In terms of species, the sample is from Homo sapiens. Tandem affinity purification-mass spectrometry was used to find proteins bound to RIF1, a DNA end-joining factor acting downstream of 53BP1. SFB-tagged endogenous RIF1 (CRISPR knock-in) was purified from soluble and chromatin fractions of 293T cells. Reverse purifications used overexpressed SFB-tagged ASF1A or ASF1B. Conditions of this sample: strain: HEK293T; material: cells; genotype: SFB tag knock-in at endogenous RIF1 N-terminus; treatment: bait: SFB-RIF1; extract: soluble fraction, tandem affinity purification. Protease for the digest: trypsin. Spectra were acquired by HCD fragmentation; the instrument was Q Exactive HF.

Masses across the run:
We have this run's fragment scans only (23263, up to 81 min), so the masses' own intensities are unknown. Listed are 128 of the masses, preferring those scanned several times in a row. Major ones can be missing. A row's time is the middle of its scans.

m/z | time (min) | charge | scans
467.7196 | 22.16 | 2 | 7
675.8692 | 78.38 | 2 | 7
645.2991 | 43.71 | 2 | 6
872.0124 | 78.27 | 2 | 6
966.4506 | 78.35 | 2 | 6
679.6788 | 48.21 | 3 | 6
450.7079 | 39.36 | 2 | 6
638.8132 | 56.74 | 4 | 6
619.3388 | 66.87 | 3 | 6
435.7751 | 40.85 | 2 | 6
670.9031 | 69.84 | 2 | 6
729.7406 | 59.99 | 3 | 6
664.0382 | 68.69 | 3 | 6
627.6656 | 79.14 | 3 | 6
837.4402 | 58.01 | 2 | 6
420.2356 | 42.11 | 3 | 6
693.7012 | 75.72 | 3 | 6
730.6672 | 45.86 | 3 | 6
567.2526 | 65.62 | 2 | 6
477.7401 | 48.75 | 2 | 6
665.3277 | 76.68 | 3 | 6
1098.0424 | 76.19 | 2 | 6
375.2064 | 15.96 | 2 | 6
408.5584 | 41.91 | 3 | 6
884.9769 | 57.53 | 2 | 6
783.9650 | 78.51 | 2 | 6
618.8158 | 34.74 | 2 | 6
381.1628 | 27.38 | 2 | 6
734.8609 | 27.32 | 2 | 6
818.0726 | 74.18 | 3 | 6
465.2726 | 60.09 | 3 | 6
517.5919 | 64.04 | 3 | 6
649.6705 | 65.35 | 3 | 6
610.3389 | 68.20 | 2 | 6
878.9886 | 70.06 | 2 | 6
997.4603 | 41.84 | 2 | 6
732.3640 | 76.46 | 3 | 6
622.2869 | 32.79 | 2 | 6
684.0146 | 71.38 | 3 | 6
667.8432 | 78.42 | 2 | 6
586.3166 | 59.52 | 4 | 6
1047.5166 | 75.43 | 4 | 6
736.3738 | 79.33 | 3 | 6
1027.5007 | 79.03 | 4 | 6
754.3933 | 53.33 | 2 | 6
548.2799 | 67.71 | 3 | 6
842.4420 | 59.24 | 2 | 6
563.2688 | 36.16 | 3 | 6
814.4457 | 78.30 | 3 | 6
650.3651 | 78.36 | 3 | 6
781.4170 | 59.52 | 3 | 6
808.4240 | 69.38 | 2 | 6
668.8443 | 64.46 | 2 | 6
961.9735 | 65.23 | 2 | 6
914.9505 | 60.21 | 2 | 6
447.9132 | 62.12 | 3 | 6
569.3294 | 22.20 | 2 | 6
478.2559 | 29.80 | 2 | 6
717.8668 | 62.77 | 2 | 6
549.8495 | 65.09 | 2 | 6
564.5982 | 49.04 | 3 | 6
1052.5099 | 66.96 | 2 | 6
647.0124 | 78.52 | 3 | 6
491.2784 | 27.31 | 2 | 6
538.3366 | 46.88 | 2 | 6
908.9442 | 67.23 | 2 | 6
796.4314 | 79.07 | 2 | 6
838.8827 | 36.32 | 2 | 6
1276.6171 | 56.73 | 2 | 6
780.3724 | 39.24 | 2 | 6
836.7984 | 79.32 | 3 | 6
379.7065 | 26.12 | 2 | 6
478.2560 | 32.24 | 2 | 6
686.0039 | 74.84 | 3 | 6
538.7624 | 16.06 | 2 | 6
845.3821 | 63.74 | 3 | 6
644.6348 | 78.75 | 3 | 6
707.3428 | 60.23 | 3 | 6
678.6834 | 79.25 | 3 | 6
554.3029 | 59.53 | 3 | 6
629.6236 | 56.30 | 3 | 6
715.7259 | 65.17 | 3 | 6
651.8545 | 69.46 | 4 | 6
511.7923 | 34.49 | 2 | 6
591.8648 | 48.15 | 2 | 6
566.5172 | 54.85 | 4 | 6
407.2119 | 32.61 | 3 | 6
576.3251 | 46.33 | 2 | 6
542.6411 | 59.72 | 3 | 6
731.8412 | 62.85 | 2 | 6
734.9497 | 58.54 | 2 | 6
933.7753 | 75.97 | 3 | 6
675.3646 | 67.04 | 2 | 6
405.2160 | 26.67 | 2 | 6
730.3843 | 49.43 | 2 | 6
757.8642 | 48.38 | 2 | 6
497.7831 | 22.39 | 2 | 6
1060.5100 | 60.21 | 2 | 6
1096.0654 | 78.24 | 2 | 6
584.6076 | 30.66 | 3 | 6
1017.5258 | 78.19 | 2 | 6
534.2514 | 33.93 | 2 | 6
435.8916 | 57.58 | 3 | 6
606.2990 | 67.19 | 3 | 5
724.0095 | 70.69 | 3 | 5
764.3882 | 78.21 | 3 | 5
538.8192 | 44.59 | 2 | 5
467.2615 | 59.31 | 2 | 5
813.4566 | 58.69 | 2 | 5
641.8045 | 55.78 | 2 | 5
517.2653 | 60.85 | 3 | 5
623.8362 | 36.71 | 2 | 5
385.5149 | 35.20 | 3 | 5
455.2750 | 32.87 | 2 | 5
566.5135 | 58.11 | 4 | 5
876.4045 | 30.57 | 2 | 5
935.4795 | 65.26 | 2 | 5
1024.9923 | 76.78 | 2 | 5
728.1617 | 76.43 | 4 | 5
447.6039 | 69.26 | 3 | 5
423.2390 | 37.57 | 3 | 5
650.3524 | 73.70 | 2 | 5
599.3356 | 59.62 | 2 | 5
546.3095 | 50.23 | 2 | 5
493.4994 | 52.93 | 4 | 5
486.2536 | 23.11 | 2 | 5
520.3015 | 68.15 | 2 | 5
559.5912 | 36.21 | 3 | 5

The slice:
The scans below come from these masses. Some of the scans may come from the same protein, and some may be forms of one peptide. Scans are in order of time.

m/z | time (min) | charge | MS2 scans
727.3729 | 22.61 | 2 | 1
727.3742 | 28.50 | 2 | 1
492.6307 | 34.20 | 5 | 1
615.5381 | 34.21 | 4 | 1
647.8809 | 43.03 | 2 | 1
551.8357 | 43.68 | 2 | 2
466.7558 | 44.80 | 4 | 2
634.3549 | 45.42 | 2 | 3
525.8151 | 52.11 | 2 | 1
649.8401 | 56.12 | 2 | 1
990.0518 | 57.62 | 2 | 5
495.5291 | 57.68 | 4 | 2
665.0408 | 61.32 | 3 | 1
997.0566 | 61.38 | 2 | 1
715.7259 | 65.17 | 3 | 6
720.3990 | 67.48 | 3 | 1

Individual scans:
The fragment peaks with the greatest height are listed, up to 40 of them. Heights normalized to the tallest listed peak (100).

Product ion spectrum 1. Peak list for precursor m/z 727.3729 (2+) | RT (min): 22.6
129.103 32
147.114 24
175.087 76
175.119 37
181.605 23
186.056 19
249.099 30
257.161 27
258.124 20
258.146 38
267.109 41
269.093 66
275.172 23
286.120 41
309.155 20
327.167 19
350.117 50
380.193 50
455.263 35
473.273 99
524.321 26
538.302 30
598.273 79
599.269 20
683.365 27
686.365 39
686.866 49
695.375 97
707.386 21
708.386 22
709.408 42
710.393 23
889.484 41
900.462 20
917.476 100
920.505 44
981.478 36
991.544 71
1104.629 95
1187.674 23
Identified fragments: y1-H2O = 129.10, y1 = 147.11, y2-H2O = 257.16, y2-NH3 = 258.15, y2 = 275.17, int. PTQ-H2O = 309.16, int. PTQ = 327.17, b2 = 350.12, y4-H2O = 455.26, y4 = 473.27, y6 = 707.39, y8 = 920.51, b8 = 981.48, y9 = 991.54, y10 = 1104.63
Proposed peptides:
1) W[Dioxidation]MLAGRPHPTQK (confidence 55%)
2) WM[Dioxidation]LAGRPHPTQK (confidence 35%)
The peaks do not settle the modification site.

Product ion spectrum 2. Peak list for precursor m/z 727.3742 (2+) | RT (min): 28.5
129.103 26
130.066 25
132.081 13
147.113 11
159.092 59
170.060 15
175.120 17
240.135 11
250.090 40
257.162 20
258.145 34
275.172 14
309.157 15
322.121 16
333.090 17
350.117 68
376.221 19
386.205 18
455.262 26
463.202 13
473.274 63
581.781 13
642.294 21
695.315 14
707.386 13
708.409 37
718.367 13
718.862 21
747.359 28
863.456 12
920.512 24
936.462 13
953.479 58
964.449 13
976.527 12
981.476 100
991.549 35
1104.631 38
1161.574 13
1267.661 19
Identified fragments: y1-H2O = 129.10, y1 = 147.11, Imm-W = 159.09, y2-H2O = 257.16, y2-NH3 = 258.15, y2 = 275.17, a2 = 322.12, b2 = 350.12, y3 = 376.22, y4-H2O = 455.26, b3 = 463.20, y4 = 473.27, b10-NH3^2 = 581.78, y6 = 707.39, parent-H2O^2 = 718.37, parent-NH3^2 = 718.86, b6 = 747.36, y8 = 920.51, a8 = 953.48, b8-NH3 = 964.45, b8 = 981.48, y9 = 991.55, y10 = 1104.63, b10-H2O = 1161.57, y11 = 1267.66
Proposed peptides:
1) WM[Dioxidation]LAGRPHPTQK (confidence 90%)

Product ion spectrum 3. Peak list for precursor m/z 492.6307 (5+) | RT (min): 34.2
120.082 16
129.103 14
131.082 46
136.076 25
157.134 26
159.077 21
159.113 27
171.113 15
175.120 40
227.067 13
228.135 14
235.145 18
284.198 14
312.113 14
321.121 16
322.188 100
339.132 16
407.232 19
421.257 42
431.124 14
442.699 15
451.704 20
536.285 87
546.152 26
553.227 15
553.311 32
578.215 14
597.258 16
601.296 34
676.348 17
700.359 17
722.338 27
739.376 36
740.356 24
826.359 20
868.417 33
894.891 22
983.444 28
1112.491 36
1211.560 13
Identified fragments: y1-H2O = 129.10, Imm-Y = 136.08, a2 = 159.11, y4-NH3 = 536.29, y4 = 553.31, int. HC[+71.0371]EH = 578.22, y6 = 739.38, y13^2 = 826.36, y7 = 868.42, y14^2 = 894.89, y8 = 983.44, y9 = 1112.49, y10 = 1211.56
Proposed peptides:
1) VSALNSVHC[+71.0371]EHVEDEGESRYK (confidence 90%)

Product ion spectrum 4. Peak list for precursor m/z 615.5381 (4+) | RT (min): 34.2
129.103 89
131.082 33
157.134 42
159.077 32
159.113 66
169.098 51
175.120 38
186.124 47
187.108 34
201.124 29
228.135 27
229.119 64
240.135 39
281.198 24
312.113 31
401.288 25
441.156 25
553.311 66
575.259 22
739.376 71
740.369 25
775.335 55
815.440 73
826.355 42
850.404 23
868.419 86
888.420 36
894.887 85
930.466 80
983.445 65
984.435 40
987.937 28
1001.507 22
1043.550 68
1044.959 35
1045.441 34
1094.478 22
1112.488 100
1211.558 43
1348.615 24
Same neutral mass as scan 3, at another charge and at about the same time. Recurring here: that scan's y4, y6, y7, y8, y9, y10, y13^2 and y14^2.
Identified fragments: y1-H2O = 129.10, int. SA-CO = 131.08, int. SA = 159.08, a2 = 159.11, b2-H2O = 169.10, b2 = 187.11, int. VE-CO = 201.12, int. LN = 228.14, int. VE = 229.12, b3-H2O = 240.14, int. HC[+71.0371] = 312.11, int. HC[+71.0371]E = 441.16, y4 = 553.31, y6 = 739.38, y13^2 = 826.36, y7-H2O = 850.40, y7 = 868.42, y14^2 = 894.89, y8 = 983.45, y16^2 = 987.94, y17^2 = 1044.96, y9 = 1112.49, y10 = 1211.56, y11 = 1348.62
Proposed peptides:
1) VSALNSVHC[+71.0371]EHVEDEGESRYK (confidence 90%)

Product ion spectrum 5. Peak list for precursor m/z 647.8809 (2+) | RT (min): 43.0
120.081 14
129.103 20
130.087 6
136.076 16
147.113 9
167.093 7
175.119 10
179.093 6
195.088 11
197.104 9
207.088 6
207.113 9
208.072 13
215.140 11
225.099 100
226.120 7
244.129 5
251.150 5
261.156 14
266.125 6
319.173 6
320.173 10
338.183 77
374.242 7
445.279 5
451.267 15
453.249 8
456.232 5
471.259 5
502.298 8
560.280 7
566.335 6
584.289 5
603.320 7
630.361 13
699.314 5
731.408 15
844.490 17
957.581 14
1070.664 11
Identified fragments: y1-H2O = 129.10, y1-NH3 = 130.09, y1 = 147.11, a2 = 197.10, b2-H2O = 207.09, int. LT = 215.14, b2 = 225.10, y2-NH3 = 244.13, int. HL = 251.15, y2 = 261.16, b3-H2O = 320.17, b3 = 338.18, y3 = 374.24, y4 = 445.28, b4 = 451.27, y5 = 502.30, y7 = 630.36, y8 = 731.41, y9 = 844.49, y10 = 957.58, y11 = 1070.66
Proposed peptides:
1) SHLILTGAGALNK (confidence 99%)

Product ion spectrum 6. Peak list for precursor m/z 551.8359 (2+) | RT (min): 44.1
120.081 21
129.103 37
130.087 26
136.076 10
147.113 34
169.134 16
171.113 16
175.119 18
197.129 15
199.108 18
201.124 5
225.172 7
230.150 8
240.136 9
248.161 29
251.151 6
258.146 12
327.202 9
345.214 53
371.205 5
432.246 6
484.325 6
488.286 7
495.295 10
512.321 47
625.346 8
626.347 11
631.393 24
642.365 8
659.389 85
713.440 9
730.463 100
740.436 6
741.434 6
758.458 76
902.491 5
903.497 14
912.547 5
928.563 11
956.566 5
Identified fragments: Imm-F = 120.08, y1-H2O = 129.10, y1-NH3 = 130.09, y1 = 147.11, int. VP-CO = 169.13, int. PT-CO = 171.11, int. VP = 197.13, int. PT = 199.11, y2-H2O = 230.15, y2 = 248.16, y3-H2O = 327.20, y3 = 345.21, a4 = 484.33, b4-NH3 = 495.30, b4 = 512.32, a5 = 631.39, b5-NH3 = 642.37, b5 = 659.39, a6 = 730.46, b6-NH3 = 741.43, b6 = 758.46, a8 = 928.56, b8 = 956.57
Proposed peptides:
1) RIIEFVPTK (confidence 99%)

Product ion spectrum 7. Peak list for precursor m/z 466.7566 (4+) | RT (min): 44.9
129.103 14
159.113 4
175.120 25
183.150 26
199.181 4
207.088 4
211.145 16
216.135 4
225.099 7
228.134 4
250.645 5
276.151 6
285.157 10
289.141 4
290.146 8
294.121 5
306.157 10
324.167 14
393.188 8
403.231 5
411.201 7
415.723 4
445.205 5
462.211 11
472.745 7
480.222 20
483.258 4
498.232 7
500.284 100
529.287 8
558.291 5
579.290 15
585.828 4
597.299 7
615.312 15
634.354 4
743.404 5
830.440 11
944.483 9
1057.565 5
Identified fragments: a2 = 159.11, y1 = 175.12, int. PL-CO = 183.15, int. HS-H2O = 207.09, int. PL = 211.15, int. SK = 216.14, int. HS = 225.10, int. LN = 228.13, y4^2 = 250.65, y2 = 290.15, b3-H2O = 306.16, b3 = 324.17, b4-H2O = 393.19, y3 = 403.23, b4 = 411.20, y7^2 = 415.72, int. NSKD = 445.21, y8^2 = 472.75, b5-H2O = 480.22, y4-NH3 = 483.26, b5 = 498.23, y4 = 500.28, y9^2 = 529.29, b6-H2O = 579.29, y10^2 = 585.83, b6 = 597.30, y5 = 615.31, y11^2 = 634.35, y6 = 743.40, y7 = 830.44, y8 = 944.48, y9 = 1057.57
Proposed peptides:
1) SVHSSVPLLNSKDPIDR (confidence 99%)

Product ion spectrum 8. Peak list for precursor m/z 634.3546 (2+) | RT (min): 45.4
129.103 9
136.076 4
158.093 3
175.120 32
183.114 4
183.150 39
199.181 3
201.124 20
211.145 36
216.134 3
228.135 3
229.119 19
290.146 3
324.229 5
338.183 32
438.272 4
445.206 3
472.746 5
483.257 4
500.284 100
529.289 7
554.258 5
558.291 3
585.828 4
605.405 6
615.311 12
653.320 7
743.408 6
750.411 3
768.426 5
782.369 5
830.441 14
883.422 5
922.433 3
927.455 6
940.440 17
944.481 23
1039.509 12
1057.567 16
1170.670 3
Against scan 7, the neutral mass is about 596.30 Da lighter. Recurring here: scan 7's y5, y6, y7, y8, y8^2, y9, y9^2 and y10^2.
Identified fragments: y1-NH3 = 158.09, y1 = 175.12, a2 = 183.15, int. ID-CO = 201.12, b2 = 211.15, int. SK = 216.13, int. LN = 228.14, int. ID = 229.12, y2 = 290.15, b3 = 324.23, b4 = 438.27, int. NSKD = 445.21, y8^2 = 472.75, y4-NH3 = 483.26, y4 = 500.28, y9^2 = 529.29, y10^2 = 585.83, y5 = 615.31, y6 = 743.41, b7-H2O = 750.41, b7 = 768.43, y7 = 830.44, y8-NH3 = 927.46, y8 = 944.48, y9 = 1057.57
Proposed peptides:
1) PLLNSKDPIDR (confidence 99%)

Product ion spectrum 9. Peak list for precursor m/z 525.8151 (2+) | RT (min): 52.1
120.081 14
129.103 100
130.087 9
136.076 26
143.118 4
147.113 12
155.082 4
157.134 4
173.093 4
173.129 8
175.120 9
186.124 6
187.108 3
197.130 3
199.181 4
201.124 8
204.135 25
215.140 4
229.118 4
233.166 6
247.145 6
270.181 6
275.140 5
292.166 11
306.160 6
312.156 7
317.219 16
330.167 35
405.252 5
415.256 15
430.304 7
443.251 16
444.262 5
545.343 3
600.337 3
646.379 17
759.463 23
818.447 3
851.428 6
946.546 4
Identified fragments: y1-H2O = 129.10, y1-NH3 = 130.09, Imm-Y = 136.08, y1 = 147.11, y2-H2O = 186.12, y2-NH3 = 187.11, y2 = 204.14, b2-NH3 = 275.14, b2 = 292.17, int. ITD-H2O = 312.16, y3 = 317.22, int. ITD = 330.17, b3 = 405.25, y4 = 430.30, int. ITDI = 443.25, y6 = 646.38, y7 = 759.46
Proposed peptides:
1) YKITDIIGK (confidence 99%)

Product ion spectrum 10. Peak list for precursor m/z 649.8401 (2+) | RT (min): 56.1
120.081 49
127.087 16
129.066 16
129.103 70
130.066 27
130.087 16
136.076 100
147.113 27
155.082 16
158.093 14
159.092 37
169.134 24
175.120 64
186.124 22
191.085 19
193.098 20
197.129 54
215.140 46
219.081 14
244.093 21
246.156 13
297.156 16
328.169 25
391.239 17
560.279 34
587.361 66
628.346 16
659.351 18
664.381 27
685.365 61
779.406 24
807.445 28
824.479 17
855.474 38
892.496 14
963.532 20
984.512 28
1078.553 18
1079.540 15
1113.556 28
Identified fragments: y1-NH3 = 158.09, y1 = 175.12, b2 = 186.12, b3-H2O = 297.16, y5 = 628.35, y6 = 685.37, y8 = 855.47, y9 = 984.51, y10 = 1113.56
Proposed peptides:
1) GKEEGIGPENLR (confidence 99%)

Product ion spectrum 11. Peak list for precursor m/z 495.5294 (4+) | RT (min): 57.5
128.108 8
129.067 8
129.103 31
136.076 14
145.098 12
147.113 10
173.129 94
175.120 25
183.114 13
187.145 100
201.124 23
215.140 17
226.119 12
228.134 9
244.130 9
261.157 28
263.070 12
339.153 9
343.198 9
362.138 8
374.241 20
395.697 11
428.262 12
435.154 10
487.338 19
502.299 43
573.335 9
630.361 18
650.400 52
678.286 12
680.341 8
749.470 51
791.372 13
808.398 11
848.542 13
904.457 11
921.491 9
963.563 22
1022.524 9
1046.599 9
Relative to scan 5, this peptide measures about 684.34 Da heavier. Recurring here: that scan's y1, y2, y3, y5 and y7. Shifted by that mass: that scan's b3 to 1022.52 (b9 here).
Identified fragments: y1-H2O = 129.10, y1 = 147.11, a2 = 187.15, b2 = 215.14, y2-NH3 = 244.13, y2 = 261.16, b3 = 343.20, y3 = 374.24, y5 = 502.30, y6 = 573.34, y7 = 630.36, b9 = 1022.52
Proposed peptides:
1) TIQVENSHLILTGAGALNK (confidence 99%)
Apparently also in the isolation window: TVTAM[Oxidation]DVVYALKR/3 at m/z 494.94, with y1 = 175.12, b2 = 201.12, y4 = 487.34, y5 = 650.40, y6 = 749.47, y7 = 848.54, y8 = 963.56

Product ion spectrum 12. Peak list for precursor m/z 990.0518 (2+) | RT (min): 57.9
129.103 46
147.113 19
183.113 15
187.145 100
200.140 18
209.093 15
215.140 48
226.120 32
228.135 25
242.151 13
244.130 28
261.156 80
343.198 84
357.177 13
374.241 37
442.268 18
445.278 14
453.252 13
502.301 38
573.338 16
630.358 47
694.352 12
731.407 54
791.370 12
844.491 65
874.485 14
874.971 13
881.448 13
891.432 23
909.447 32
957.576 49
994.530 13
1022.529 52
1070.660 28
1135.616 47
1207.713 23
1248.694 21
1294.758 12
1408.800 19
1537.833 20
The same neutral mass as scan 11, at another charge and at about the same time. Recurring here: that scan's b3, b9, y1, y2, y3, y5, y6 and y7.
Identified fragments: y1-H2O = 129.10, y1 = 147.11, a2 = 187.15, int. QV-CO = 200.14, b2 = 215.14, int. QV = 228.14, int. IQ = 242.15, y2-NH3 = 244.13, y2 = 261.16, b3 = 343.20, int. QVE = 357.18, y3 = 374.24, b4 = 442.27, y4 = 445.28, y5 = 502.30, y6 = 573.34, y7 = 630.36, y8 = 731.41, y9 = 844.49, a8 = 881.45, b8-H2O = 891.43, b8 = 909.45, y10 = 957.58, a9 = 994.53, b9 = 1022.53, y11 = 1070.66, b10 = 1135.62, y12 = 1207.71, b11 = 1248.69, y13 = 1294.76, y14 = 1408.80, y15 = 1537.83
Proposed peptides:
1) TIQVENSHLILTGAGALNK (confidence 99%)

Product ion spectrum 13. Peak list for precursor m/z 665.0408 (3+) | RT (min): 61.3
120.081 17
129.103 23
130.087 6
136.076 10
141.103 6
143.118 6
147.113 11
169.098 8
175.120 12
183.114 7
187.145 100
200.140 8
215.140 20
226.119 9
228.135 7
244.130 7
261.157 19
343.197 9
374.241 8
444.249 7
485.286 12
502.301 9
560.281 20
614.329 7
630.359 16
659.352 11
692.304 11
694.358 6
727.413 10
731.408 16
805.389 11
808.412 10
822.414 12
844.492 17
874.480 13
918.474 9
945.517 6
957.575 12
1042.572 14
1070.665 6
Compared with scan 12, the neutral mass is about 14.01 Da heavier. The peaks in common include that scan's y2, y3, y5, y7, y8, y9, y10 and y11.
Identified fragments: y1-H2O = 129.10, y1-NH3 = 130.09, y1 = 147.11, a2 = 187.15, int. QV-CO = 200.14, b2 = 215.14, int. QV = 228.14, y2-NH3 = 244.13, y2 = 261.16, b3 = 343.20, y3 = 374.24, y5 = 502.30, y7 = 630.36, y8 = 731.41, y9 = 844.49, y10 = 957.58, y11 = 1070.67
Proposed peptides:
1) TIQVE[Methyl]NSHLILTGAGALNK (confidence 80%)

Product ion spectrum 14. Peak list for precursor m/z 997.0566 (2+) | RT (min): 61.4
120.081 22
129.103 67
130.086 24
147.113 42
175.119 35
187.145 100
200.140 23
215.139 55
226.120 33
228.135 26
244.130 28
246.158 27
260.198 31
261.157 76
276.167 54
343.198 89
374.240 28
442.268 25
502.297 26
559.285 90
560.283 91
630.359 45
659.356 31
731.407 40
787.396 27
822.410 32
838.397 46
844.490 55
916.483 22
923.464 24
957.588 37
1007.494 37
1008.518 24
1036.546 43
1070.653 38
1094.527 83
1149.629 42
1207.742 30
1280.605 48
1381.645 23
Relative to scan 12, this peptide measures about 14.01 Da heavier. Recurring here: scan 12's y1, y2, y3, y5, y7, y8, y9 and y11. Shifted by that mass: scan 12's b8 to 923.46, b9 to 1036.55, b10 to 1149.63.
Identified fragments: y1-H2O = 129.10, y1-NH3 = 130.09, y1 = 147.11, a2 = 187.15, int. QV-CO = 200.14, b2 = 215.14, int. QV = 228.14, y2-NH3 = 244.13, y2 = 261.16, b3 = 343.20, y3 = 374.24, b4 = 442.27, y5 = 502.30, y7 = 630.36, y8 = 731.41, y9 = 844.49, b8 = 923.46, b9 = 1036.55, y11 = 1070.65, b10 = 1149.63
Proposed peptides:
1) TIQVE[Methyl]NSHLILTGAGALNK (confidence 85%)

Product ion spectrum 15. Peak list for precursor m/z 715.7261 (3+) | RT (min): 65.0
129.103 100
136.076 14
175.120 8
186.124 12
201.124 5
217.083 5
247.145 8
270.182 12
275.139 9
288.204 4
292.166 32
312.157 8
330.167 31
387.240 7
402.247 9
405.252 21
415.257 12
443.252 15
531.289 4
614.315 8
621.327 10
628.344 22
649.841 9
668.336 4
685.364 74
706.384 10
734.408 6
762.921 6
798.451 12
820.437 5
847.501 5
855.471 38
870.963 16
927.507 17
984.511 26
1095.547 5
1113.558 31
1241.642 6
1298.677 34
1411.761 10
Compared with scan 10, the neutral mass is about 846.49 Da heavier. Shared peaks include that scan's y1, y5, y6, y8, y9 and y10.
Identified fragments: Imm-Y = 136.08, y1 = 175.12, int. GK = 186.12, int. TD = 217.08, b2-NH3 = 275.14, y2 = 288.20, b2 = 292.17, int. ITD-H2O = 312.16, int. ITD = 330.17, b3-H2O = 387.24, y3 = 402.25, b3 = 405.25, int. ITDI = 443.25, y4 = 531.29, b5 = 621.33, y5 = 628.34, y12^2 = 649.84, y6-NH3 = 668.34, y6 = 685.36, y13^2 = 706.38, b6 = 734.41, y14^2 = 762.92, y7 = 798.45, y15^2 = 820.44, b7 = 847.50, y8 = 855.47, y16^2 = 870.96, y17^2 = 927.51, y9 = 984.51, y10-H2O = 1095.55, y10 = 1113.56, y11 = 1241.64, y12 = 1298.68, y13 = 1411.76
Proposed peptides:
1) YKITDIIGKEEGIGPENLR (confidence 99%)

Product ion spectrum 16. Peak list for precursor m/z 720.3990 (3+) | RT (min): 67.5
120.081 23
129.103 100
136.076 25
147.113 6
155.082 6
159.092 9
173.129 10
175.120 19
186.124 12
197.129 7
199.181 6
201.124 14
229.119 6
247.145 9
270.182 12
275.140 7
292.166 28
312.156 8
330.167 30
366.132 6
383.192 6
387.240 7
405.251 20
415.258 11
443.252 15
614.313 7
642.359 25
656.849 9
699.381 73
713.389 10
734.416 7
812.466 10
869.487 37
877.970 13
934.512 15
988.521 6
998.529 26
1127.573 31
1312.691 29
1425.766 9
Relative to scan 15, this peptide measures about 14.02 Da heavier. Recurring here: scan 15's b2, b3, b6 and y1. Shifted by that mass: that scan's y5 to 642.36, y6 to 699.38, y7 to 812.47, y8 to 869.49, y9 to 998.53.
Identified fragments: Imm-Y = 136.08, int. GP = 155.08, y1 = 175.12, int. GK = 186.12, int. DI-CO = 201.12, int. DI = 229.12, b2-NH3 = 275.14, b2 = 292.17, int. ITD-H2O = 312.16, int. ITD = 330.17, b3-H2O = 387.24, b3 = 405.25, int. ITDI = 443.25, y5 = 642.36, y12^2 = 656.85, y6 = 699.38, y13^2 = 713.39, b6 = 734.42, y7 = 812.47, y8 = 869.49, y16^2 = 877.97, y17^2 = 934.51, y9 = 998.53, y10 = 1127.57, y12 = 1312.69, y13 = 1425.77
Proposed peptides:
1) YKITDIIGKEEGIGPE[Methyl]NLR (confidence 85%)

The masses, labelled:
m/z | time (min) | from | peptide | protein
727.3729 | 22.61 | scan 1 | W[Dioxidation]MLAGRPHPTQK (site uncertain) | ACACA
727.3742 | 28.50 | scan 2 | WM[Dioxidation]LAGRPHPTQK | ACACA
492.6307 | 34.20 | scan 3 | VSALNSVHC[+71.0371]EHVEDEGESRYK | ACACA
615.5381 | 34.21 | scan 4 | VSALNSVHC[+71.0371]EHVEDEGESRYK | ACACA
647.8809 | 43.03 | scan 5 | SHLILTGAGALNK | ACACA
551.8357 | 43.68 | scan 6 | RIIEFVPTK | ACACA
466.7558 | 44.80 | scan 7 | SVHSSVPLLNSKDPIDR | ACACA
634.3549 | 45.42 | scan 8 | PLLNSKDPIDR | ACACA
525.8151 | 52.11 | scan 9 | YKITDIIGK | ACACA
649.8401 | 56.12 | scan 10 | GKEEGIGPENLR | ACACA
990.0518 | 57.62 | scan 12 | TIQVENSHLILTGAGALNK | ACACA
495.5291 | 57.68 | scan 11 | TIQVENSHLILTGAGALNK | ACACA
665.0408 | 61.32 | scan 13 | TIQVE[Methyl]NSHLILTGAGALNK (uncertain) | ACACA, if the peptide is right
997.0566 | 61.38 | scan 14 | TIQVE[Methyl]NSHLILTGAGALNK | ACACA
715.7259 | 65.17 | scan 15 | YKITDIIGKEEGIGPENLR | ACACA
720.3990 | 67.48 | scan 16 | YKITDIIGKEEGIGPE[Methyl]NLR | ACACA

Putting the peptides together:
- Scans 1, 2, 3, 4, 5, 6, 7, 8, 9, 10, 11, 12, 14, 15 and 16: 10 peptides of Acetyl-CoA carboxylase 1 (ACACA, Q13085). These scans cover residues 1761-1798, 1838-1856, 1905-1929 and 1936-1947 of its 2346 residues. Scan 13 may belong here too.